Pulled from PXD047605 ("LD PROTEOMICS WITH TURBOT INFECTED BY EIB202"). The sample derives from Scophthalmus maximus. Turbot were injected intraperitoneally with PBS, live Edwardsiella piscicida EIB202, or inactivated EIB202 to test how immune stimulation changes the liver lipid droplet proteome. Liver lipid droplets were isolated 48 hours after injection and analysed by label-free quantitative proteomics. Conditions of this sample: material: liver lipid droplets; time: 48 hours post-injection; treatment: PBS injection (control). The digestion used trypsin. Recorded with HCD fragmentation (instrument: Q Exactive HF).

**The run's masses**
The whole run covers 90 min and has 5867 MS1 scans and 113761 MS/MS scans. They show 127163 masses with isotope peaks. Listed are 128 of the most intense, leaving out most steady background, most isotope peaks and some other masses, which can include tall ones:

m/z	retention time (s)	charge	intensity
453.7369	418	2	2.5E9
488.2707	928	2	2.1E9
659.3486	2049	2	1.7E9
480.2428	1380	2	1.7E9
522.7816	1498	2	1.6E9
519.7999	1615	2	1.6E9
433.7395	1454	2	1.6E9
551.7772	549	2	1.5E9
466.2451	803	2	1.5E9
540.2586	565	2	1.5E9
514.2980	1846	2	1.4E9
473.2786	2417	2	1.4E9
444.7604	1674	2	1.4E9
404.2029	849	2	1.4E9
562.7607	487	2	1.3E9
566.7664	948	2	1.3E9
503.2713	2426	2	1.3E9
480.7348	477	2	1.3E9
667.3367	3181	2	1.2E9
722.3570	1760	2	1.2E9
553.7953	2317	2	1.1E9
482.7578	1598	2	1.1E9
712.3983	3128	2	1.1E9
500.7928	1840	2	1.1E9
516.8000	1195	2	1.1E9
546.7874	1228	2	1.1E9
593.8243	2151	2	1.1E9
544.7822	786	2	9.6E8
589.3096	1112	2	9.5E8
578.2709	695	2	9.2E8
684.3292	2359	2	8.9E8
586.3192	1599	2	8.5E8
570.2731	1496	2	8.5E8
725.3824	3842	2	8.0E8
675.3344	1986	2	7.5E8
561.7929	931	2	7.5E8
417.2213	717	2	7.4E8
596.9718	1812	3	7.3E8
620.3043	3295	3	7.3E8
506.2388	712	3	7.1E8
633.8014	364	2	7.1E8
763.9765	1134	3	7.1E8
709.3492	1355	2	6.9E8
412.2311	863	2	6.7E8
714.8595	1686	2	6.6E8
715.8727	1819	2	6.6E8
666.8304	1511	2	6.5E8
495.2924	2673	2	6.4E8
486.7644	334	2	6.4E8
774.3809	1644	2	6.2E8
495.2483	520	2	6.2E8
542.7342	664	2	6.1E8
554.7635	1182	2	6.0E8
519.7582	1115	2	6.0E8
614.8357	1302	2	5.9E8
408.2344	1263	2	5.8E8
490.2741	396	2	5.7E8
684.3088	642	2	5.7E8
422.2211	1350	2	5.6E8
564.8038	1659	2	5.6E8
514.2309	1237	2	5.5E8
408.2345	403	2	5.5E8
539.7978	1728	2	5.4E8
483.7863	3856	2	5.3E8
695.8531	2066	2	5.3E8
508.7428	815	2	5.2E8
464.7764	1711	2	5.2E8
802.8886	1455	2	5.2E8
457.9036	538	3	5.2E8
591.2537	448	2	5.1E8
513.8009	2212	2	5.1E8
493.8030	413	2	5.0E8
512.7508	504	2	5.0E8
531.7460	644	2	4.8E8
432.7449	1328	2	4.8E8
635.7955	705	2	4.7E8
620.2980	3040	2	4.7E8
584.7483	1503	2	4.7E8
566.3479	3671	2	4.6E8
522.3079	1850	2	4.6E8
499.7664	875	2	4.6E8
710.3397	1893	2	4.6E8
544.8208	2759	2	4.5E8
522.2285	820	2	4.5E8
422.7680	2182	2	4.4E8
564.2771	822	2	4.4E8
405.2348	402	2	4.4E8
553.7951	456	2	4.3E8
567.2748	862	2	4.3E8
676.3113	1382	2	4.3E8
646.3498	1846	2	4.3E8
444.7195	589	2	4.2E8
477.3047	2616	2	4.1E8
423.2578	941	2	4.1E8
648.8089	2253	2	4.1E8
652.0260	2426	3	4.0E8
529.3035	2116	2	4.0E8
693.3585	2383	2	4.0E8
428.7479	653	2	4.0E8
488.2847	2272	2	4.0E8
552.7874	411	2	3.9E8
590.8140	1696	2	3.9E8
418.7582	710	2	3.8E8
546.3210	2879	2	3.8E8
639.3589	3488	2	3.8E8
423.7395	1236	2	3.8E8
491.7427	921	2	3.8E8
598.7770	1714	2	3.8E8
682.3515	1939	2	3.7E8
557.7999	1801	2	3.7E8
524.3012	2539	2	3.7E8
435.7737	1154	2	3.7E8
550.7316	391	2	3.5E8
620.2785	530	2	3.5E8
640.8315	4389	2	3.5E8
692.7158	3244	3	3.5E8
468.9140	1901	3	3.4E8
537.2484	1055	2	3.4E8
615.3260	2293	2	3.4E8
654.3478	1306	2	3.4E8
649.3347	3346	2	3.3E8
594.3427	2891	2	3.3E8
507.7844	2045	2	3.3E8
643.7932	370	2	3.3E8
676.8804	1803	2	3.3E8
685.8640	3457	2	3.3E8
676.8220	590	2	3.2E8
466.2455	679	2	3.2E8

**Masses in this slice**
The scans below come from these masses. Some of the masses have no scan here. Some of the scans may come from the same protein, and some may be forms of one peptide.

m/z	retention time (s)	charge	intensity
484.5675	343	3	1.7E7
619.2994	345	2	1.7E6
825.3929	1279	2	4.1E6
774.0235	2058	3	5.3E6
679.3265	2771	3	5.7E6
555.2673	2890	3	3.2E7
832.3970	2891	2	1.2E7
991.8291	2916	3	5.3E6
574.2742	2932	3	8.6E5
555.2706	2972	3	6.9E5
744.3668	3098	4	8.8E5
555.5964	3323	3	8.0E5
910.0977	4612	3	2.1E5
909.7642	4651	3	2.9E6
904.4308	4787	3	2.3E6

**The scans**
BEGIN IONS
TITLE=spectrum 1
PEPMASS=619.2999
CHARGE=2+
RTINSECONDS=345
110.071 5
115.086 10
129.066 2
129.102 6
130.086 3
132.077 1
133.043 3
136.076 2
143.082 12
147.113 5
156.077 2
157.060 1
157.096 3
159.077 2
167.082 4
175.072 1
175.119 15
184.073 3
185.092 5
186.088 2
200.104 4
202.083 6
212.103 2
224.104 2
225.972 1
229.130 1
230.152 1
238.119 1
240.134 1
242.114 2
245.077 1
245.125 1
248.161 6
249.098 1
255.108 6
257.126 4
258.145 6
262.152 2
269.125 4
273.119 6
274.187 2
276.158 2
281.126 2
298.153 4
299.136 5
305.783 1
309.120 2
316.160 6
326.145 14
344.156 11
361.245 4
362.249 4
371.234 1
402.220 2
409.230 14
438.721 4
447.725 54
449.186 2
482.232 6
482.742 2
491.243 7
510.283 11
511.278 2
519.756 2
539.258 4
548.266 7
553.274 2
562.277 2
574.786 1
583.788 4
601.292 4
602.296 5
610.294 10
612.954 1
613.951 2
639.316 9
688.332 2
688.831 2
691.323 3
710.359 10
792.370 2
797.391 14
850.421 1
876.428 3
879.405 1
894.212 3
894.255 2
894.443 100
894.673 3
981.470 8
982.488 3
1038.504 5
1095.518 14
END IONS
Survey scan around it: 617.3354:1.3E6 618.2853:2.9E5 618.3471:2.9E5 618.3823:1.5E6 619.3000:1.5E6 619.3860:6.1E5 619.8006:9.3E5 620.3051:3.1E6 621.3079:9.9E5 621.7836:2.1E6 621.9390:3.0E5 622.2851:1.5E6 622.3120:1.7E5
Assigned peaks: 175.119 [y1], 409.230 [y3], 510.283 [y4], 639.316 [y5], 710.359 [y6], 797.391 [y7], 894.443 [y8], 447.725 [y8(2+)], 981.470 [y9], 491.243 [y9(2+)], 1038.504 [y10], 519.756 [y10(2+)], 1095.518 [y11], 548.266 [y11(2+)], 583.788 [y12(2+)], 143.082 [b2], 200.104 [b3], 257.126 [b4], 344.156 [b5], 876.428 [y8-H2O], 438.721 [y8-H2O(2+)], 482.232 [y9-H2O(2+)], 539.258 [y11-H2O(2+)], 574.786 [y12-H2O(2+)], 326.145 [b5-H2O], 115.086 [a2], 229.130 [a4], 316.160 [a5], 610.294 [p-H2O(2+)], 129.066 [int. AG], 157.096 [int. SP-CO], 159.077 [int. SA], 167.082 [int. SP-H2O], 184.073 [int. GGS-H2O], 185.092 [int. SP], 186.088 [int. AGG], 202.083 [int. GGS], 224.104 [int. GSP-H2O], 242.114 [int. GSP], 273.119 [int. AGGS], 299.136 [int. GGSP], 110.071 [immonium H]
Peptide: AAGGSPSAETPHR
Match confidence: 99%
From: L-type lectin-like domain-containing protein (F2P81_016138, A0A2U9CFY4)

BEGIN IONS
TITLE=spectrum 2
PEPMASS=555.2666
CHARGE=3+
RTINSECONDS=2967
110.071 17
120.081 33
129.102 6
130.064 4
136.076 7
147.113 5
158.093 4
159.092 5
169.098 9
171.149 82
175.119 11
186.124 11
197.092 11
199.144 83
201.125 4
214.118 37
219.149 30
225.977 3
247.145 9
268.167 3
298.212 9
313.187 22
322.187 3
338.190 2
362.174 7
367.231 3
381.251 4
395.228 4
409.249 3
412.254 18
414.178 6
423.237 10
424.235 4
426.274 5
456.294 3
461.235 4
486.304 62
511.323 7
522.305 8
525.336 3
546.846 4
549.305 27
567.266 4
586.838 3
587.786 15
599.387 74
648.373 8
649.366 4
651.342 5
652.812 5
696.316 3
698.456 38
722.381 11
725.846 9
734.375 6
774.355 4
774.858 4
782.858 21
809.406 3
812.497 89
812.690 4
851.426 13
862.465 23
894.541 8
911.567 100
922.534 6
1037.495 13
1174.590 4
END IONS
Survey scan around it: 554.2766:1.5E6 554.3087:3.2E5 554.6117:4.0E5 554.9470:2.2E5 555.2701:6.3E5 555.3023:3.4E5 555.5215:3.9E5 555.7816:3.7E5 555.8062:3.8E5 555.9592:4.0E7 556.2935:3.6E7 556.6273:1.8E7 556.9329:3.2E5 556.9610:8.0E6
Assigned peaks: 175.119 [y1], 322.187 [y2], 423.237 [y3], 522.305 [y4], 651.342 [y5], 722.381 [y6], 851.426 [y7], 1037.495 [y8], 587.786 [y9(2+)], 725.846 [y11(2+)], 782.858 [y12(2+)], 214.118 [b2], 158.093 [y1-NH3], 774.355 [y12-NH3(2+)], 197.092 [b2-NH3], 186.124 [a2], 414.178 [int. FEH], 110.071 [immonium H], 120.081 [immonium F], 159.092 [immonium W], 774.858 [y12-NH3(2+)+i]
Peptide: VNFEHWEAEVTFR
Match confidence: 99%
From: L-type lectin-like domain-containing protein (F2P81_016138, A0A2U9CFY4)
Probable co-eluting peptide: VVVNVLPTIR, 2+, precursor 555.36. Ions: 199.144 [b2], 298.212 [b3], 412.254 [b4], 486.304 [y4], 511.323 [b5], 599.387 [y5], 698.456 [y6], 812.497 [y7], 911.567 [y8]

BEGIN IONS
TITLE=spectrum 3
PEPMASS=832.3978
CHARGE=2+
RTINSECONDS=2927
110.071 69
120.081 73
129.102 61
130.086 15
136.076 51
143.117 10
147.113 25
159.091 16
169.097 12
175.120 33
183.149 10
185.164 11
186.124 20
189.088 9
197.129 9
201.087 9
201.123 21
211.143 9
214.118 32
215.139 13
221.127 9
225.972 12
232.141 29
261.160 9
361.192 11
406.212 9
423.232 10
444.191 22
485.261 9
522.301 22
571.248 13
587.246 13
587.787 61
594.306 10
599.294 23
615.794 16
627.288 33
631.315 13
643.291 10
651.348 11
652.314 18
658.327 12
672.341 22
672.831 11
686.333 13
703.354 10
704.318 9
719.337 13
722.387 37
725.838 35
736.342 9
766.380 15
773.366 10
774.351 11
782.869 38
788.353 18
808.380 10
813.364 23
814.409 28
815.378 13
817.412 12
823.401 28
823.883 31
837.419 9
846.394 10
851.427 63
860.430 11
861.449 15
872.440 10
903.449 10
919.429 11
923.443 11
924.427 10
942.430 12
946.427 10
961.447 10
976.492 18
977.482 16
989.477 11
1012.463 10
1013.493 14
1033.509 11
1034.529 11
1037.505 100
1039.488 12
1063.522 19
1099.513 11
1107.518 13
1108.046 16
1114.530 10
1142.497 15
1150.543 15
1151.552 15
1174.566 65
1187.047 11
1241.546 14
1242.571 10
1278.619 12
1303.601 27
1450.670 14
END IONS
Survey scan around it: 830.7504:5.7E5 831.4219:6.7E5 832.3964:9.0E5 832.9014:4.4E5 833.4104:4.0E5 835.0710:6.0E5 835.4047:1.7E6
Same neutral mass as scan 2, in a different charge state. The peaks in common include scan 2's y4, y5, y6, y7, y8, y9(2+), y11(2+) and y12(2+).
Assigned peaks: 175.120 [y1], 423.232 [y3], 522.301 [y4], 651.348 [y5], 722.387 [y6], 851.427 [y7], 1037.505 [y8], 1174.566 [y9], 587.787 [y9(2+)], 1303.601 [y10], 652.314 [y10(2+)], 1450.670 [y11], 725.838 [y11(2+)], 782.869 [y12(2+)], 214.118 [b2], 361.192 [b3], 627.288 [b5], 813.364 [b6], 1142.497 [b9], 1241.546 [b10], 406.212 [y3-NH3], 643.291 [y10-H2O(2+)], 774.351 [y12-NH3(2+)], 736.342 [b12-H2O(2+)], 186.124 [a2], 599.294 [a5], 823.401 [p-H2O(2+)], 823.883 [p-NH3(2+)], 201.087 [int. EA], 201.123 [int. VT], 110.071 [immonium H], 120.081 [immonium F], 159.091 [immonium W]
Peptide: VNFEHWEAEVTFR
Match confidence: 99%
From: L-type lectin-like domain-containing protein (F2P81_016138, A0A2U9CFY4)

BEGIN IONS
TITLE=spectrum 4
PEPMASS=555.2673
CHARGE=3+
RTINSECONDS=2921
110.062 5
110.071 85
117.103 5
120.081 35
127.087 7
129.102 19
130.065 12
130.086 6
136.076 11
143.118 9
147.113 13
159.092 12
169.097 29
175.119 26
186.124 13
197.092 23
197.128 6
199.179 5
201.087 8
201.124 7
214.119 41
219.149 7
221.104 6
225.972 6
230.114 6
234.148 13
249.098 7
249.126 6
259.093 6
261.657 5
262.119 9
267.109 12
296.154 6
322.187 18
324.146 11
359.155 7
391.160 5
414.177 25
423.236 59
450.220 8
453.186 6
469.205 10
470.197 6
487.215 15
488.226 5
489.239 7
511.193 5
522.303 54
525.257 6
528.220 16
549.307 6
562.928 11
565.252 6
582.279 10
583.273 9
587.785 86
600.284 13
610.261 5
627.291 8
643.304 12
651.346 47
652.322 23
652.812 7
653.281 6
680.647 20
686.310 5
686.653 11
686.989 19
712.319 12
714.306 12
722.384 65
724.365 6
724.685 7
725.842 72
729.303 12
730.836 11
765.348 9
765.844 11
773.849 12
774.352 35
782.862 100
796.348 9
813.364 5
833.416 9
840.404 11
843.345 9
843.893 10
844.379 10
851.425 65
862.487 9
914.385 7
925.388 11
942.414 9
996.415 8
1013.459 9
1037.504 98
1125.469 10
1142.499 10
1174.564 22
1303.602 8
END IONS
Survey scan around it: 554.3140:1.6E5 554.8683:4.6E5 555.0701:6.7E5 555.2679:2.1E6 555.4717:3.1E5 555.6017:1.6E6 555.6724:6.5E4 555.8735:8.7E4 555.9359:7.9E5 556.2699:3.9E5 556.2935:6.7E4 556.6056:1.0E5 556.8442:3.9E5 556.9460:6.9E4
Same neutral mass as scan 3, at another charge and at about the same time. Shared peaks include scan 3's y6, y7, y8, y9, y9(2+), y10, y11(2+) and y12(2+).
Assigned peaks: 175.119 [y1], 322.187 [y2], 423.236 [y3], 522.303 [y4], 261.657 [y4(2+)], 651.346 [y5], 722.384 [y6], 851.425 [y7], 1037.504 [y8], 1174.564 [y9], 587.785 [y9(2+)], 1303.602 [y10], 725.842 [y11(2+)], 782.862 [y12(2+)], 214.119 [b2], 627.291 [b5], 813.364 [b6], 942.414 [b7], 1142.499 [b9], 833.416 [y7-H2O], 643.304 [y10-H2O(2+)], 774.352 [y12-NH3(2+)], 197.092 [b2-NH3], 610.261 [b5-NH3], 796.348 [b6-NH3], 925.388 [b7-NH3], 996.415 [b8-NH3], 1125.469 [b9-NH3], 186.124 [a2], 201.087 [int. EA], 201.124 [int. VT], 249.098 [int. EH-H2O], 262.119 [int. NF], 267.109 [int. EH], 324.146 [int. HW], 391.160 [int. NFE], 414.177 [int. FEH], 453.186 [int. EHW], 528.220 [int. NFEH], 110.071 [immonium H], 120.081 [immonium F], 159.092 [immonium W]
Peptide: VNFEHWEAEVTFR
Match confidence: 99%
From: L-type lectin-like domain-containing protein (F2P81_016138, A0A2U9CFY4)

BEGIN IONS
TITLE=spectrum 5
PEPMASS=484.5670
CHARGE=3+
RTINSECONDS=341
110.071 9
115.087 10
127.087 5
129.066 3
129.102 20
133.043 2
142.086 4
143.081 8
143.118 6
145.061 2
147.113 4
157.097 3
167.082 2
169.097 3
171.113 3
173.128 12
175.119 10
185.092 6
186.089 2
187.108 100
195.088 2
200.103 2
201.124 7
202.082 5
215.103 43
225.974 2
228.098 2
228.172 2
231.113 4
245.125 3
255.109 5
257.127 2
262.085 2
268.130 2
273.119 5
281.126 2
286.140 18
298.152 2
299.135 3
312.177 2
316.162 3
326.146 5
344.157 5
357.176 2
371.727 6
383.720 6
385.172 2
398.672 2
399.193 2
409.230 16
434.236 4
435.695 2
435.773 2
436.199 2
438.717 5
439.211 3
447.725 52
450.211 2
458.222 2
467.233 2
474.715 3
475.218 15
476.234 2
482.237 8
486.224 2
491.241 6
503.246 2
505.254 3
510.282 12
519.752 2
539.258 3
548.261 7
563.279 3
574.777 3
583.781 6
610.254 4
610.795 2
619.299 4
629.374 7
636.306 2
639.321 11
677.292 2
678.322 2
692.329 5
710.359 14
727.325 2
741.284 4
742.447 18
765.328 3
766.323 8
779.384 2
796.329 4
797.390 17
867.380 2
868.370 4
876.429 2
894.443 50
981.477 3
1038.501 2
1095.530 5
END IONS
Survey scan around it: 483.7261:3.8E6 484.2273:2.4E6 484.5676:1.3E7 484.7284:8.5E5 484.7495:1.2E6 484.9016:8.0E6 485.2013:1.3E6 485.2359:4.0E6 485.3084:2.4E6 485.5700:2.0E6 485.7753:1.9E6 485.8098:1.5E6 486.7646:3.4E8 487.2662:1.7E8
Against scan 1, this peptide measures about 214.09 Da heavier. The peaks in common include scan 1's y8, y8(2+), y9, y9(2+), y10, y10(2+), y11(2+) and y12(2+). Shifted by that mass: scan 1's b2 to 357.176 (b4 here).
Assigned peaks: 175.119 [y1], 312.177 [y2], 409.230 [y3], 510.282 [y4], 639.321 [y5], 710.359 [y6], 797.390 [y7], 894.443 [y8], 447.725 [y8(2+)], 981.477 [y9], 491.241 [y9(2+)], 1038.501 [y10], 519.752 [y10(2+)], 548.261 [y11(2+)], 583.781 [y12(2+)], 619.299 [y13(2+)], 215.103 [b2], 286.140 [b3], 357.176 [b4], 779.384 [y7-H2O], 876.429 [y8-H2O], 438.717 [y8-H2O(2+)], 439.211 [y8-NH3(2+)], 482.237 [y9-H2O(2+)], 539.258 [y11-H2O(2+)], 574.777 [y12-H2O(2+)], 268.130 [b3-H2O], 187.108 [a2], 115.087 [int. AA-CO], 129.066 [int. AG], 143.081 [int. AA], 143.118 [int. VA-CO], 145.061 [int. GS], 157.097 [int. SP-CO], 167.082 [int. SP-H2O], 171.113 [int. VA], 185.092 [int. SP], 186.089 [int. AGG], 200.103 [int. AAG], 202.082 [int. GGS], 273.119 [int. AGGS], 299.135 [int. GGSP], 385.172 [int. PSAE], 110.071 [immonium H]
Peptide: DVAAGGSPSAETPHR
Match confidence: 99%
From: L-type lectin-like domain-containing protein (F2P81_016138, A0A2U9CFY4)

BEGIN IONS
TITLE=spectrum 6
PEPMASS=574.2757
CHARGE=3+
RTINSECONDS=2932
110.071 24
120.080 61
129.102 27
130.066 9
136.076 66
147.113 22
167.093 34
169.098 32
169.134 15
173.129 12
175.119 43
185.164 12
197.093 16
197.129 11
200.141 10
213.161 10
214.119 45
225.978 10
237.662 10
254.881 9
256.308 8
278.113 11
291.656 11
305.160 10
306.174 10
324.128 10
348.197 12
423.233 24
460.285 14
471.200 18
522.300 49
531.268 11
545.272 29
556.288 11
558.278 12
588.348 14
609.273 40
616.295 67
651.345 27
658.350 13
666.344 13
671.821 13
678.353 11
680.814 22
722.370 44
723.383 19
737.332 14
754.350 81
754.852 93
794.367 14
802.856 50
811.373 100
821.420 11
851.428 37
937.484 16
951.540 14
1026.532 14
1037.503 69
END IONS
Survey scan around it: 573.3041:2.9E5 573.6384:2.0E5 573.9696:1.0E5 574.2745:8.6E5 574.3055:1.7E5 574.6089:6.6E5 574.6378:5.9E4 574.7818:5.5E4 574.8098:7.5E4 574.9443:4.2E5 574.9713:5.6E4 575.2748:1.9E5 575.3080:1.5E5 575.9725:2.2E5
Compared with scan 3, this peptide measures about 57.02 Da heavier. Shared peaks include that scan's b2, y1, y3, y4, y5, y7 and y8. Moved by the same mass, divided by the ion's charge: scan 3's y9(2+) to 616.295, y10(2+) to 680.814, y11(2+) to 754.350, y12(2+) to 811.373.
Assigned peaks: 175.119 [y1], 423.233 [y3], 522.300 [y4], 651.345 [y5], 851.428 [y7], 1037.503 [y8], 616.295 [y9(2+)], 680.814 [y10(2+)], 754.350 [y11(2+)], 811.373 [y12(2+)], 214.119 [b2], 305.160 [y2-NH3], 671.821 [y10-H2O(2+)], 802.856 [y12-NH3(2+)], 197.093 [b2-NH3], 324.128 [int. EH[Carbamidomethyl]], 471.200 [int. FEH[Carbamidomethyl]], 110.071 [immonium H], 120.080 [immonium F], 754.852 [y11(2+)+i]
Peptide: VNFEH[Carbamidomethyl]WEAEVTFR
Match confidence: 90%
From: L-type lectin-like domain-containing protein (F2P81_016138, A0A2U9CFY4)

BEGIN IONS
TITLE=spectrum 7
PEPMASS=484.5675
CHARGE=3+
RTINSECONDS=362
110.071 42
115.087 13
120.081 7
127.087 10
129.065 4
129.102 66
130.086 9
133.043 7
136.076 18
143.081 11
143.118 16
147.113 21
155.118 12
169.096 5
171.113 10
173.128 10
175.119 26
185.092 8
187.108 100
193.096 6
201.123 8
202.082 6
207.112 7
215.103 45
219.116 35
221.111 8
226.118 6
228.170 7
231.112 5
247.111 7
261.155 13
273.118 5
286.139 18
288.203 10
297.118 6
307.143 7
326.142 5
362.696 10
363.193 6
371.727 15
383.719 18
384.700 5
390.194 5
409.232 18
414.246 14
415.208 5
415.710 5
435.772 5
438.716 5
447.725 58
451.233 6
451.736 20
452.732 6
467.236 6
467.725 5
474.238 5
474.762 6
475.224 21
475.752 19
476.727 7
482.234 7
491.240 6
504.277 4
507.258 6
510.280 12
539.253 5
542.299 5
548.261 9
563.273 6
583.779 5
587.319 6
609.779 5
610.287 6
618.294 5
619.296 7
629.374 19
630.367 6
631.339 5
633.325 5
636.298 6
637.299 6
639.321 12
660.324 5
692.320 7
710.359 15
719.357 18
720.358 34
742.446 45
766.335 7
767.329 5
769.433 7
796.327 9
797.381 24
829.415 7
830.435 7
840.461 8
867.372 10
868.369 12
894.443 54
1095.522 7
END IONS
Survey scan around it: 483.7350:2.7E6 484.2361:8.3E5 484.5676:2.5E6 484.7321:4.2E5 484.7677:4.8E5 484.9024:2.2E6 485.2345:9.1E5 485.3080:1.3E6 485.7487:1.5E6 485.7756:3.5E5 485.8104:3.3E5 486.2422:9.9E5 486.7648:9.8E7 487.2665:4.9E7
Same precursor as scan 5 and at about the same time. Recurring here: scan 5's y6, y7, y8, y8(2+), y9(2+), y11(2+), y12(2+) and y13(2+).
Assigned peaks: 175.119 [y1], 409.232 [y3], 510.280 [y4], 639.321 [y5], 710.359 [y6], 797.381 [y7], 894.443 [y8], 447.725 [y8(2+)], 491.240 [y9(2+)], 1095.522 [y11], 548.261 [y11(2+)], 583.779 [y12(2+)], 619.296 [y13(2+)], 215.103 [b2], 286.139 [b3], 390.194 [y7-H2O(2+)], 438.716 [y8-H2O(2+)], 482.234 [y9-H2O(2+)], 539.253 [y11-H2O(2+)], 610.287 [y13-H2O(2+)], 660.324 [y14-NH3(2+)], 637.299 [b8-H2O], 187.108 [a2], 202.082 [int. GGS], 273.118 [int. AGGS], 110.071 [immonium H]
Peptide: DVAAGGSPSAETPHR
Match confidence: 99%
From: L-type lectin-like domain-containing protein (F2P81_016138, A0A2U9CFY4)

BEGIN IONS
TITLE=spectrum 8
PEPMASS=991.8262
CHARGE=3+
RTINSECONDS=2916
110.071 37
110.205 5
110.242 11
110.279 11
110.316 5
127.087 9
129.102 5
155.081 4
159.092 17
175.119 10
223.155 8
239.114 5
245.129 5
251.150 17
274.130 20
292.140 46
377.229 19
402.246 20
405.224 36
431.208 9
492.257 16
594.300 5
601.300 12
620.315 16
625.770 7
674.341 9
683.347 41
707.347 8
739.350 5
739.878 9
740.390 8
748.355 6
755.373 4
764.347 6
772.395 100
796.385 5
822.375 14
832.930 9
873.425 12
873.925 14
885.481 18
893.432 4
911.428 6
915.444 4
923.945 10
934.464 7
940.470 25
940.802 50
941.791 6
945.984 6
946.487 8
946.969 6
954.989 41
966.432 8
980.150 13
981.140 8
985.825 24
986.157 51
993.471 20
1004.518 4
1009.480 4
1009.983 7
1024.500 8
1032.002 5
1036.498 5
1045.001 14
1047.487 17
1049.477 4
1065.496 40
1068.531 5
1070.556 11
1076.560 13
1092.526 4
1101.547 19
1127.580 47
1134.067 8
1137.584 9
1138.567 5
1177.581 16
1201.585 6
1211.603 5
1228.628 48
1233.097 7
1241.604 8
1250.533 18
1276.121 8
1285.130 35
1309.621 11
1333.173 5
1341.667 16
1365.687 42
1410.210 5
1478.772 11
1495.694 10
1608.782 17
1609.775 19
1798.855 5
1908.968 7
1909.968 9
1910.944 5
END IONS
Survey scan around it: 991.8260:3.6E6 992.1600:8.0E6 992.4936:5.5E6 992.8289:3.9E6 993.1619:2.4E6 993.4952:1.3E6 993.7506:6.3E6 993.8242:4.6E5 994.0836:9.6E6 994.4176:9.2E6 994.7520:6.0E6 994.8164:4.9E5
Assigned peaks: 175.119 [y1], 402.246 [y3], 772.395 [y7], 885.481 [y8], 1070.556 [y10], 1127.580 [y11], 1228.628 [y12], 1365.687 [y13], 683.347 [y13(2+)], 1478.772 [y14], 832.930 [y15(2+)], 1908.968 [y17], 954.989 [y17(2+)], 1004.518 [y18(2+)], 1076.560 [y20(2+)], 1134.067 [y21(2+)], 1177.581 [y22(2+)], 1241.604 [y23(2+)], 1285.130 [y24(2+)], 1341.667 [y25(2+)], 940.470 [y26(3+)], 155.081 [b2], 292.140 [b3], 405.224 [b4], 492.257 [b5], 620.315 [b6], 707.347 [b7], 822.375 [b8], 966.432 [b10], 1065.496 [b11], 1309.621 [b13], 1495.694 [b14], 748.355 [b14(2+)], 1608.782 [b15], 873.425 [b16(2+)], 923.945 [b17(2+)], 1009.480 [b19(2+)], 1045.001 [b20(2+)], 1101.547 [b21(2+)], 755.373 [y7-NH3], 1211.603 [y12-NH3], 674.341 [y13-H2O(2+)], 945.984 [y17-H2O(2+)], 1233.097 [y23-NH3(2+)], 1276.121 [y24-H2O(2+)], 274.130 [b3-H2O], 1047.487 [b11-H2O], 739.350 [b14-H2O(2+)], 796.385 [b15-NH3(2+)], 1092.526 [b21-H2O(2+)], 127.087 [a2], 377.229 [a4], 985.825 [p-H2O(3+)], 986.157 [p-NH3(3+)], 223.155 [int. HL-CO], 239.114 [int. HT], 245.129 [int. PF], 251.150 [int. HL], 431.208 [int. PFW], 110.071 [immonium H], 159.092 [immonium W], 873.925 [b16(2+)+i], 940.802 [y26(3+)+i], 946.487 [y17-H2O(2+)+i], 1009.983 [b19(2+)+i], 1609.775 [b15+i], 1909.968 [y17+i]
Peptide: GPHLSQSDGSVPFWIHTGNAIPSADQVR
Match confidence: 99%
From: L-type lectin-like domain-containing protein (F2P81_016138, A0A2U9CFY4)

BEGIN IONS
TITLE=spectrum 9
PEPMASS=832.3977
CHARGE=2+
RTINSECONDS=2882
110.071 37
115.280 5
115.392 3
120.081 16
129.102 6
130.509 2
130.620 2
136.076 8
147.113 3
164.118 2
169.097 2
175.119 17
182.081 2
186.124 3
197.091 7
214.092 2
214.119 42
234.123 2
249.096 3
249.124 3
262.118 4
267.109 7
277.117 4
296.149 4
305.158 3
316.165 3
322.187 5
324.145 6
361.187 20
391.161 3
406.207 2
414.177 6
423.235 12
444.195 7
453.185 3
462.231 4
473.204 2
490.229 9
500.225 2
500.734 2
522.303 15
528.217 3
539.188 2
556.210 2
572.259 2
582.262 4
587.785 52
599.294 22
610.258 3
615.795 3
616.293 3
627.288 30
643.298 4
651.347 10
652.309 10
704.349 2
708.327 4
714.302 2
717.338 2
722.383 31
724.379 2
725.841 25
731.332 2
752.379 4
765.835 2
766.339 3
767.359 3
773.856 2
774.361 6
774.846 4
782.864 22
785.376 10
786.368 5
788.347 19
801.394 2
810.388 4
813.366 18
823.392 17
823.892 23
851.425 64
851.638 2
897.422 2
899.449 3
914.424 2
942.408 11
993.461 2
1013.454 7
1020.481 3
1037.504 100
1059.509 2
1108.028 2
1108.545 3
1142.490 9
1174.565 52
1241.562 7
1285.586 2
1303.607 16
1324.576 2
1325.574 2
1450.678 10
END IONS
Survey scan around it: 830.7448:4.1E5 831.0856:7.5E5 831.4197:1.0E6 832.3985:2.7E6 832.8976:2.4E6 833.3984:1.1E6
The same precursor as scan 3. The peaks in common include that scan's y8, y9, y9(2+), y10, y10(2+), y11, y11(2+) and y12(2+).
Assigned peaks: 175.119 [y1], 322.187 [y2], 423.235 [y3], 522.303 [y4], 651.347 [y5], 722.383 [y6], 851.425 [y7], 1037.504 [y8], 1174.565 [y9], 587.785 [y9(2+)], 1303.607 [y10], 652.309 [y10(2+)], 1450.678 [y11], 725.841 [y11(2+)], 782.864 [y12(2+)], 214.119 [b2], 361.187 [b3], 490.229 [b4], 627.288 [b5], 813.366 [b6], 942.408 [b7], 1013.454 [b8], 1142.490 [b9], 1241.562 [b10], 305.158 [y2-NH3], 406.207 [y3-NH3], 1020.481 [y8-NH3], 1285.586 [y10-H2O], 643.298 [y10-H2O(2+)], 773.856 [y12-H2O(2+)], 197.091 [b2-NH3], 473.204 [b4-NH3], 610.258 [b5-NH3], 1325.574 [b11-NH3], 186.124 [a2], 462.231 [a4], 599.294 [a5], 785.376 [a6], 823.392 [p-H2O(2+)], 234.123 [int. NF-CO], 249.096 [int. EH-H2O], 249.124 [int. TF], 262.118 [int. NF], 267.109 [int. EH], 277.117 [int. FE], 296.149 [int. HW-CO], 324.145 [int. HW], 391.161 [int. NFE], 414.177 [int. FEH], 453.185 [int. EHW], 528.217 [int. NFEH], 110.071 [immonium H], 120.081 [immonium F], 823.892 [p-H2O(2+)+i]
Peptide: VNFEHWEAEVTFR
Match confidence: 99%
From: L-type lectin-like domain-containing protein (F2P81_016138, A0A2U9CFY4)

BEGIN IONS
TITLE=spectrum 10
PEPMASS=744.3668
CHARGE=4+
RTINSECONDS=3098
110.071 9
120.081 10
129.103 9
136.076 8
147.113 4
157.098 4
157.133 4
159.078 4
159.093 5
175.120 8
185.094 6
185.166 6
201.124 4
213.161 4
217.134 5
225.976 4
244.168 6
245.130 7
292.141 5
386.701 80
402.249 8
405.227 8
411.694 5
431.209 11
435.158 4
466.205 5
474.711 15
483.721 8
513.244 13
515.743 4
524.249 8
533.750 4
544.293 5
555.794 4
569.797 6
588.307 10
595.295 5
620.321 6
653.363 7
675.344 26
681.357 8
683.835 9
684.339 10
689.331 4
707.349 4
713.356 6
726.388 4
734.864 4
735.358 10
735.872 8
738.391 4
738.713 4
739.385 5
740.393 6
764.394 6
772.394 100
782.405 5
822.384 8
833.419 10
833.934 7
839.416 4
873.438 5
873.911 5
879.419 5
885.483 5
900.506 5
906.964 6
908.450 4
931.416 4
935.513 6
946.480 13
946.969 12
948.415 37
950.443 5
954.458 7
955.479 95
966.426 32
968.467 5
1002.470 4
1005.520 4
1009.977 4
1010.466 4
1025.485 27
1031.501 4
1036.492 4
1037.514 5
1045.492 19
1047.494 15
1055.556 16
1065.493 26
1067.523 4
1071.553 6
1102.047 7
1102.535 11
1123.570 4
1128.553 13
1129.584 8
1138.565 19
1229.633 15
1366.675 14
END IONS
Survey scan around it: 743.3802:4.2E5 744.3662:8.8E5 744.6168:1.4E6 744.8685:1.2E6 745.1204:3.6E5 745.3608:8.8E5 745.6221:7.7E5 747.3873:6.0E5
Against scan 8, this peptide measures about 0.98 Da heavier. Shared peaks include that scan's b8, b10, b11, b16(2+), y1, y3, y7 and y8. Moved by the same mass, divided by the ion's charge: that scan's b19(2+) to 1009.977, b20(2+) to 1045.492, b21(2+) to 1102.047, y10 to 1071.553, y11 to 1128.553.
Assigned peaks: 175.120 [y1], 402.249 [y3], 588.307 [y5], 675.344 [y6], 772.394 [y7], 386.701 [y7(2+)], 885.483 [y8], 1071.553 [y10], 1128.553 [y11], 1229.633 [y12], 1366.675 [y13], 683.835 [y13(2+)], 740.393 [y14(2+)], 833.419 [y15(2+)], 906.964 [y16(2+)], 955.479 [y17(2+)], 292.141 [b3], 405.227 [b4], 620.321 [b6], 707.349 [b7], 822.384 [b8], 411.694 [b8(2+)], 966.426 [b10], 483.721 [b10(2+)], 1065.493 [b11], 873.438 [b16(2+)], 1009.977 [b19(2+)], 1045.492 [b20(2+)], 1102.047 [b21(2+)], 946.480 [y17-H2O(2+)], 946.969 [y17-NH3(2+)], 689.331 [b7-H2O], 948.415 [b10-H2O], 474.711 [b10-H2O(2+)], 1047.494 [b11-H2O], 524.249 [b11-H2O(2+)], 1036.492 [b20-H2O(2+)], 157.098 [int. PS-CO], 159.078 [int. TG], 185.094 [int. PS], 201.124 [int. LS], 217.134 [int. PF-CO], 245.130 [int. PF], 431.209 [int. PFW], 544.293 [int. PFWI], 681.357 [int. PFWIH], 782.405 [int. PFWIHT], 110.071 [immonium H], 120.081 [immonium F], 159.093 [immonium W], 684.339 [y13(2+)+i]
Peptide: GPHLSQSDGSVPFWIHTGN[Deamidated]AIPSADQVR
Match confidence: 98%
From: L-type lectin-like domain-containing protein (F2P81_016138, A0A2U9CFY4)

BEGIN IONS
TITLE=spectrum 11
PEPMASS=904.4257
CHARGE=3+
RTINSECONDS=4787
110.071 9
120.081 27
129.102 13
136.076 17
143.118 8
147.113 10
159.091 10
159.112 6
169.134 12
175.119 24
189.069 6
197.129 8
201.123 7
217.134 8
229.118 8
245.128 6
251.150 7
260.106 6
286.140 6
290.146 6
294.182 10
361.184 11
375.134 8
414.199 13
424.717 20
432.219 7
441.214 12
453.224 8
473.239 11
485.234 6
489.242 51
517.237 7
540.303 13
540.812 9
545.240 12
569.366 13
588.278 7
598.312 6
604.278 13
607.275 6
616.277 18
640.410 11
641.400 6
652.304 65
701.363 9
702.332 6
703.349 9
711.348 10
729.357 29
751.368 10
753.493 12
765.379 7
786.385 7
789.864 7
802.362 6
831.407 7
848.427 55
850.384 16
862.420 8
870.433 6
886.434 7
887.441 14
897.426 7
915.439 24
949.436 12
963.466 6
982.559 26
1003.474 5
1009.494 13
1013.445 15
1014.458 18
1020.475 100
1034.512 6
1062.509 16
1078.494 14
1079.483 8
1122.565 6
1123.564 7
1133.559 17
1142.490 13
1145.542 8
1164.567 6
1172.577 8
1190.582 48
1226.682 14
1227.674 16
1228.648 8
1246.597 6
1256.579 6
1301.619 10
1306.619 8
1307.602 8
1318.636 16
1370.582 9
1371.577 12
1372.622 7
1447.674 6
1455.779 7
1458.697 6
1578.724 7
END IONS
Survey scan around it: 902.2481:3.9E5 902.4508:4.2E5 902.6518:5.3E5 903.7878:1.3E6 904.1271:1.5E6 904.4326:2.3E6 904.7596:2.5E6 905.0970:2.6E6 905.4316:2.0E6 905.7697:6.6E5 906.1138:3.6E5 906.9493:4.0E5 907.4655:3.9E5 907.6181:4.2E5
Assigned peaks: 175.119 [y1], 290.146 [y2], 361.184 [y3], 432.219 [y4], 489.242 [y5], 245.128 [y5(2+)], 652.304 [y6], 751.368 [y7], 848.427 [y8], 424.717 [y8(2+)], 453.224 [y9(2+)], 1020.475 [y10], 1133.559 [y11], 1190.582 [y12], 1318.636 [y13], 1447.674 [y14], 189.069 [b2], 260.106 [b3], 375.134 [b4], 545.240 [b6], 616.277 [b7], 729.357 [b8], 915.439 [b9], 1062.509 [b10], 1578.724 [b15], 831.407 [y8-NH3], 887.441 [y9-H2O], 1172.577 [y12-H2O], 1301.619 [y13-NH3], 711.348 [b8-H2O], 897.426 [b9-H2O], 1145.542 [b11-H2O], 1246.597 [b12-H2O], 588.278 [a7], 701.363 [a8], 1034.512 [a10], 169.134 [int. PV-CO], 197.129 [int. PV], 201.123 [int. LD-CO], 229.118 [int. LD], 286.140 [int. DGL], 414.199 [int. QGLD], 120.081 [immonium F], 136.076 [immonium Y], 159.091 [immonium W]
Peptide: MGADGLALWFTTEQGLDGPVYGAADR
Match confidence: 90%
From: L-type lectin-like domain-containing protein (F2P81_016138, A0A2U9CFY4)
Probable co-eluting peptide: KVEIVAINDPFIDLEYM[Oxidation]VYM[Oxidation]FK, 3+, precursor 903.79. Ions: 147.113 [y1], 294.182 [y2], 441.214 [y3], 569.366 [b5], 604.278 [y4], 703.349 [y5], 850.384 [y6], 982.559 [b9], 1013.445 [y7], 1142.490 [y8], 1226.682 [b11]

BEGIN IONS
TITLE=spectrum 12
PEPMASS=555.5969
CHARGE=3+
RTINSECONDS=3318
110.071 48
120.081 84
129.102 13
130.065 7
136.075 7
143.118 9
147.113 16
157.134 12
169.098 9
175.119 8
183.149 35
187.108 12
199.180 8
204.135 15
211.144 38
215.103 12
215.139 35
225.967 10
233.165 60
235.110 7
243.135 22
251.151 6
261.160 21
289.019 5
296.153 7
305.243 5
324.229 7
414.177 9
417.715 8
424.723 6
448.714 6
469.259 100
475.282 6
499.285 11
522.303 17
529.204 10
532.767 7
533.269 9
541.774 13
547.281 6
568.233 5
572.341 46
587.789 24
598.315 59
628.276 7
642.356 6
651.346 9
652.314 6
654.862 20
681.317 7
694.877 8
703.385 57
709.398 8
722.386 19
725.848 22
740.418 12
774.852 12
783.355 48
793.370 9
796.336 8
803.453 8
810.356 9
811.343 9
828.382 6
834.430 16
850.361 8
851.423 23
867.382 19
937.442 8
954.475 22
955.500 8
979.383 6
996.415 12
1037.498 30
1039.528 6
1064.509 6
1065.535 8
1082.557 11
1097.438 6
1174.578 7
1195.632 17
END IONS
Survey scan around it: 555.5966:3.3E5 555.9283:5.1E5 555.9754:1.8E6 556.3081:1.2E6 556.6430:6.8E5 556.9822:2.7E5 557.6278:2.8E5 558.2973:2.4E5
Against scan 3, the neutral mass is about 0.99 Da heavier. The peaks in common include scan 3's y5, y6, y7, y8, y9, y9(2+), y10(2+) and y11(2+). Moved by the same mass, divided by the ion's charge: that scan's b2 to 215.103, b5 to 628.276, y12(2+) to 783.355.
Assigned peaks: 175.119 [y1], 522.303 [y4], 651.346 [y5], 722.386 [y6], 851.423 [y7], 1037.498 [y8], 1174.578 [y9], 587.789 [y9(2+)], 652.314 [y10(2+)], 725.848 [y11(2+)], 783.355 [y12(2+)], 215.103 [b2], 628.276 [b5], 774.852 [y12-NH3(2+)], 796.336 [b6-H2O], 996.415 [b8-H2O], 187.108 [a2], 414.177 [int. FEH], 529.204 [int. N[Deamidated]FEH], 110.071 [immonium H], 120.081 [immonium F]
Peptide: VN[Deamidated]FEHWEAEVTFR
Match confidence: 99%
From: L-type lectin-like domain-containing protein (F2P81_016138, A0A2U9CFY4)

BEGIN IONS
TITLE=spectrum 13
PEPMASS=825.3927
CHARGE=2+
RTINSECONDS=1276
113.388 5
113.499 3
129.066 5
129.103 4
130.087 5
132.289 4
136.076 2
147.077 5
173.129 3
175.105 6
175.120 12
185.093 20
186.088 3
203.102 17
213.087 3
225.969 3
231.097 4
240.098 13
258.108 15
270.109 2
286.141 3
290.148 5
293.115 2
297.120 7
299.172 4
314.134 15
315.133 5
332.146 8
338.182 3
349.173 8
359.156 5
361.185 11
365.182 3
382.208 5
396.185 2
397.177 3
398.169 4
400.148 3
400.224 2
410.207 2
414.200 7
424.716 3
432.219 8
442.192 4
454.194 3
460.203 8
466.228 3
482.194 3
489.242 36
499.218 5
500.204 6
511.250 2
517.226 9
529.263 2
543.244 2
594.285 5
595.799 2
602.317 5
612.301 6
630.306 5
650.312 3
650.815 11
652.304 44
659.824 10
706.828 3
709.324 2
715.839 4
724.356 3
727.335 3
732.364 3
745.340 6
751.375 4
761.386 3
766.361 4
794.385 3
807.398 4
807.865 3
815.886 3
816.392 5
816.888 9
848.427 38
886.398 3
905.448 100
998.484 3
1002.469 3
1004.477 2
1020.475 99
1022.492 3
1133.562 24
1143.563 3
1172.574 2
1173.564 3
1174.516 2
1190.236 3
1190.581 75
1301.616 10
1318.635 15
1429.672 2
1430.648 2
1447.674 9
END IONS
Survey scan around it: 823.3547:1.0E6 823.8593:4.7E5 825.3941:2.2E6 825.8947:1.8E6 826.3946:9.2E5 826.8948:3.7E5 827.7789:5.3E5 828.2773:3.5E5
Against scan 11, the neutral mass is about 1061.48 Da lighter. The peaks in common include scan 11's y7, y8, y8(2+), y10, y11, y12, y13 and y14.
Assigned peaks: 175.120 [y1], 290.148 [y2], 361.185 [y3], 432.219 [y4], 489.242 [y5], 652.304 [y6], 751.375 [y7], 848.427 [y8], 424.716 [y8(2+)], 905.448 [y9], 1020.475 [y10], 1133.562 [y11], 1190.581 [y12], 595.799 [y12(2+)], 1318.635 [y13], 659.824 [y13(2+)], 1447.674 [y14], 203.102 [b2], 332.146 [b3], 460.203 [b4], 517.226 [b5], 630.306 [b6], 745.340 [b7], 998.484 [b10], 1002.469 [y10-H2O], 1172.574 [y12-H2O], 1173.564 [y12-NH3], 1301.616 [y13-NH3], 650.815 [y13-H2O(2+)], 1429.672 [y14-H2O], 1430.648 [y14-NH3], 715.839 [y14-NH3(2+)], 766.361 [y15-NH3(2+)], 185.093 [b2-H2O], 314.134 [b3-H2O], 442.192 [b4-H2O], 499.218 [b5-H2O], 500.204 [b5-NH3], 612.301 [b6-H2O], 727.335 [b7-H2O], 175.105 [a2], 602.317 [a6], 816.392 [p-H2O(2+)], 816.888 [p-NH3(2+)], 129.066 [int. GA], 186.088 [int. QG], 213.087 [int. TE-H2O], 231.097 [int. TE], 240.098 [int. EQ-H2O], 258.108 [int. EQ], 270.109 [int. DGP], 286.141 [int. GLD], 299.172 [int. QGL], 359.156 [int. TEQ], 414.200 [int. QGLD], 136.076 [immonium Y]
Peptide: TTEQGLDGPVYGAADR
Match confidence: 99%
From: L-type lectin-like domain-containing protein (F2P81_016138, A0A2U9CFY4)

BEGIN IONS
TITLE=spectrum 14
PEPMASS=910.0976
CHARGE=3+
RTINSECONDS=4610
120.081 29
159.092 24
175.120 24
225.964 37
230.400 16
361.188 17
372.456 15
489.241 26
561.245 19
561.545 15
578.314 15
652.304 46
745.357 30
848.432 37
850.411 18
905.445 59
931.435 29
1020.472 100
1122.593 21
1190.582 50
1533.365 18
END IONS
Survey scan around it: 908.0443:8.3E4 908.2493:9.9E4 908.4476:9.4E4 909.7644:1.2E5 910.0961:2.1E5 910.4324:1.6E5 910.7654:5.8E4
Assigned peaks: 175.120 [y1], 361.188 [y3], 489.241 [y5], 652.304 [y6], 848.432 [y8], 905.445 [y9], 1020.472 [y10], 1190.582 [y12], 745.357 [b8], 931.435 [b9], 120.081 [immonium F], 159.092 [immonium W]
Peptide: M[Oxidation]GADGLALWFTTEQGLDGPVYGAADR at M+1
Match confidence: 90%
From: L-type lectin-like domain-containing protein (F2P81_016138, A0A2U9CFY4)

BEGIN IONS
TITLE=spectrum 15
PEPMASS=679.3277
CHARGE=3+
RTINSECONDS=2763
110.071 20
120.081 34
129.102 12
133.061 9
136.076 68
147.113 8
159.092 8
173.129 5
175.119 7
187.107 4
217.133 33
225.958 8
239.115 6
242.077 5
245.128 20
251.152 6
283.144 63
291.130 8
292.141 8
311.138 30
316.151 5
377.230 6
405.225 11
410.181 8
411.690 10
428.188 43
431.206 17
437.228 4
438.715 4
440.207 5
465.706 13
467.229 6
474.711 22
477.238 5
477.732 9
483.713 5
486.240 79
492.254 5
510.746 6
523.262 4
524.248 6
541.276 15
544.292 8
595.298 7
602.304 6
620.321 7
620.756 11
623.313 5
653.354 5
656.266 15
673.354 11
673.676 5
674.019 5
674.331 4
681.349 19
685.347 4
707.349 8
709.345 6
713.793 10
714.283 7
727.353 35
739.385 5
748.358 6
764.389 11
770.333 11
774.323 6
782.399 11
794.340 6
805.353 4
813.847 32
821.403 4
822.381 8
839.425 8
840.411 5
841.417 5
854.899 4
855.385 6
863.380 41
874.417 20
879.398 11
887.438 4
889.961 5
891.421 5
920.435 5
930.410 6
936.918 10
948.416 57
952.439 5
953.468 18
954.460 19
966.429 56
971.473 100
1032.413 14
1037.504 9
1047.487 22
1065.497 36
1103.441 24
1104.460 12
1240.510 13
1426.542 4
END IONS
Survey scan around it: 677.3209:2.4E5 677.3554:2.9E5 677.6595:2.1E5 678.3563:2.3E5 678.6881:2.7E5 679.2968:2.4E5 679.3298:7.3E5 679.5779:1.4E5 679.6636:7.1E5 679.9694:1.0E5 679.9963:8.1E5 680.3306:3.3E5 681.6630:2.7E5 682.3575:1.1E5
Relative to scan 8, the neutral mass is about 937.50 Da lighter. Recurring here: scan 8's b4, b5, b6, b7, b8, b10, b11 and b14(2+). Moved by the same mass: that scan's y10 to 133.061 (y1 here), y12 to 291.130 (y3 here), y13 to 428.188 (y4 here), y14 to 541.276 (y5 here), y17 to 971.473 (y8 here).
Assigned peaks: 133.061 [y1], 291.130 [y3], 428.188 [y4], 541.276 [y5], 727.353 [y6], 874.417 [y7], 971.473 [y8], 486.240 [y8(2+)], 292.141 [b3], 405.225 [b4], 492.254 [b5], 620.321 [b6], 707.349 [b7], 822.381 [b8], 411.690 [b8(2+)], 879.398 [b9], 440.207 [b9(2+)], 966.429 [b10], 483.713 [b10(2+)], 1065.497 [b11], 748.358 [b14(2+)], 410.181 [y4-H2O], 523.262 [y5-H2O], 524.248 [y5-NH3], 709.345 [y6-H2O], 953.468 [y8-H2O], 954.460 [y8-NH3], 477.238 [y8-H2O(2+)], 477.732 [y8-NH3(2+)], 602.304 [b6-H2O], 805.353 [b8-NH3], 948.416 [b10-H2O], 474.711 [b10-H2O(2+)], 1047.487 [b11-H2O], 377.230 [a4], 1037.504 [a11], 187.107 [int. SV], 217.133 [int. PF-CO], 239.115 [int. HT], 245.128 [int. PF], 251.152 [int. HL], 431.206 [int. PFW], 437.228 [int. WIH], 544.292 [int. PFWI], 681.349 [int. PFWIH], 782.399 [int. PFWIHT], 110.071 [immonium H], 120.081 [immonium F], 159.092 [immonium W]
Peptide: GPHLSQSDGSVPFWIHTGN
Match confidence: 99%
From: L-type lectin-like domain-containing protein (F2P81_016138, A0A2U9CFY4)

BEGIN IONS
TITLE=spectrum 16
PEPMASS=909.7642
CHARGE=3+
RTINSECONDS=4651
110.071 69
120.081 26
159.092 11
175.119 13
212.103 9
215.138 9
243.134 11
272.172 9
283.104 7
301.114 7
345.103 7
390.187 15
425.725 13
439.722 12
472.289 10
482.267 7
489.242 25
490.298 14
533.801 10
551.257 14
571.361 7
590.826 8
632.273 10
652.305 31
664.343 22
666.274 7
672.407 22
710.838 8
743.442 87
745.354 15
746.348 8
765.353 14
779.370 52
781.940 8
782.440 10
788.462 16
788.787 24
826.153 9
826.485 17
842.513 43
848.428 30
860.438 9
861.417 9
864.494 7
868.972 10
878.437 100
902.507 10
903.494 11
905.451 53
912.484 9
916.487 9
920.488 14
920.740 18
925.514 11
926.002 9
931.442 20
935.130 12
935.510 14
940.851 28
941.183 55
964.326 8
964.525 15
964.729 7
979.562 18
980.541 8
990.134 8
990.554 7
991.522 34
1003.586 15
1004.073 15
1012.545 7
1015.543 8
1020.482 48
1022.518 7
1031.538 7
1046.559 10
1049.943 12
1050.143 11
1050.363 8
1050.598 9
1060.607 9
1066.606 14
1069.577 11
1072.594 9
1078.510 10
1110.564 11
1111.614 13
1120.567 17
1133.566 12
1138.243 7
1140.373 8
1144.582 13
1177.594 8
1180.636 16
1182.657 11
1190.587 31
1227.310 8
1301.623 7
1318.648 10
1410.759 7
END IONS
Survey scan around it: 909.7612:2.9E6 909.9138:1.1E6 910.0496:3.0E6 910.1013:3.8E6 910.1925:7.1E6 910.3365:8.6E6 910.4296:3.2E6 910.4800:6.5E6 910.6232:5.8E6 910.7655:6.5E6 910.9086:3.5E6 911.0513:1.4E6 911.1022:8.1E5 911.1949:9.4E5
Compared with scan 11, this peptide measures about 16.02 Da heavier. Recurring here: that scan's y1, y5, y6, y8, y10, y11, y12 and y13. Moved by the same mass: that scan's b9 to 931.442, b10 to 1078.510.
Assigned peaks: 175.119 [y1], 489.242 [y5], 652.305 [y6], 848.428 [y8], 905.451 [y9], 1020.482 [y10], 1133.566 [y11], 1190.587 [y12], 1318.648 [y13], 632.273 [b7], 745.354 [b8], 931.442 [b9], 1078.510 [b10], 1301.623 [y13-NH3], 212.103 [b3-CH4SO], 301.114 [int. GADG], 120.081 [immonium F], 159.092 [immonium W]
Peptide: M[Oxidation]GADGLALWFTTEQGLDGPVYGAADR
Match confidence: 99%
From: L-type lectin-like domain-containing protein (F2P81_016138, A0A2U9CFY4)

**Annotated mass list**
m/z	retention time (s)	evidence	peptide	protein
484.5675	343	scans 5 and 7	DVAAGGSPSAETPHR	L-type lectin-like domain-containing protein (A0A2U9CFY4)
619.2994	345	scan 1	AAGGSPSAETPHR	L-type lectin-like domain-containing protein (A0A2U9CFY4)
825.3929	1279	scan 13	TTEQGLDGPVYGAADR	L-type lectin-like domain-containing protein (A0A2U9CFY4)
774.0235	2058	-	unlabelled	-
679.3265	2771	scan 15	GPHLSQSDGSVPFWIHTGN	L-type lectin-like domain-containing protein (A0A2U9CFY4)
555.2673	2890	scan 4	VNFEHWEAEVTFR	L-type lectin-like domain-containing protein (A0A2U9CFY4)
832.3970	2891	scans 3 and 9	VNFEHWEAEVTFR	L-type lectin-like domain-containing protein (A0A2U9CFY4)
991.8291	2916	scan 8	GPHLSQSDGSVPFWIHTGNAIPSADQVR	L-type lectin-like domain-containing protein (A0A2U9CFY4)
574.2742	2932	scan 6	VNFEH[Carbamidomethyl]WEAEVTFR	L-type lectin-like domain-containing protein (A0A2U9CFY4)
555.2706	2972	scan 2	VNFEHWEAEVTFR	L-type lectin-like domain-containing protein (A0A2U9CFY4)
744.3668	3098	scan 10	GPHLSQSDGSVPFWIHTGN[Deamidated]AIPSADQVR	L-type lectin-like domain-containing protein (A0A2U9CFY4)
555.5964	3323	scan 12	VN[Deamidated]FEHWEAEVTFR	L-type lectin-like domain-containing protein (A0A2U9CFY4)
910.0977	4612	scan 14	M[Oxidation]GADGLALWFTTEQGLDGPVYGAADR at M+1	L-type lectin-like domain-containing protein (A0A2U9CFY4)
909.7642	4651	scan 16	M[Oxidation]GADGLALWFTTEQGLDGPVYGAADR	L-type lectin-like domain-containing protein (A0A2U9CFY4)
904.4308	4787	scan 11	MGADGLALWFTTEQGLDGPVYGAADR	L-type lectin-like domain-containing protein (A0A2U9CFY4)

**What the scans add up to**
- Scans 1, 2, 3, 4, 5, 6, 7, 8, 9, 10, 11, 12, 13, 14, 15 and 16: 7 peptides of L-type lectin-like domain-containing protein (F2P81_016138, A0A2U9CFY4). These scans cover residues 32-46, 56-83, 101-113 and 120-145 of its 516 residues.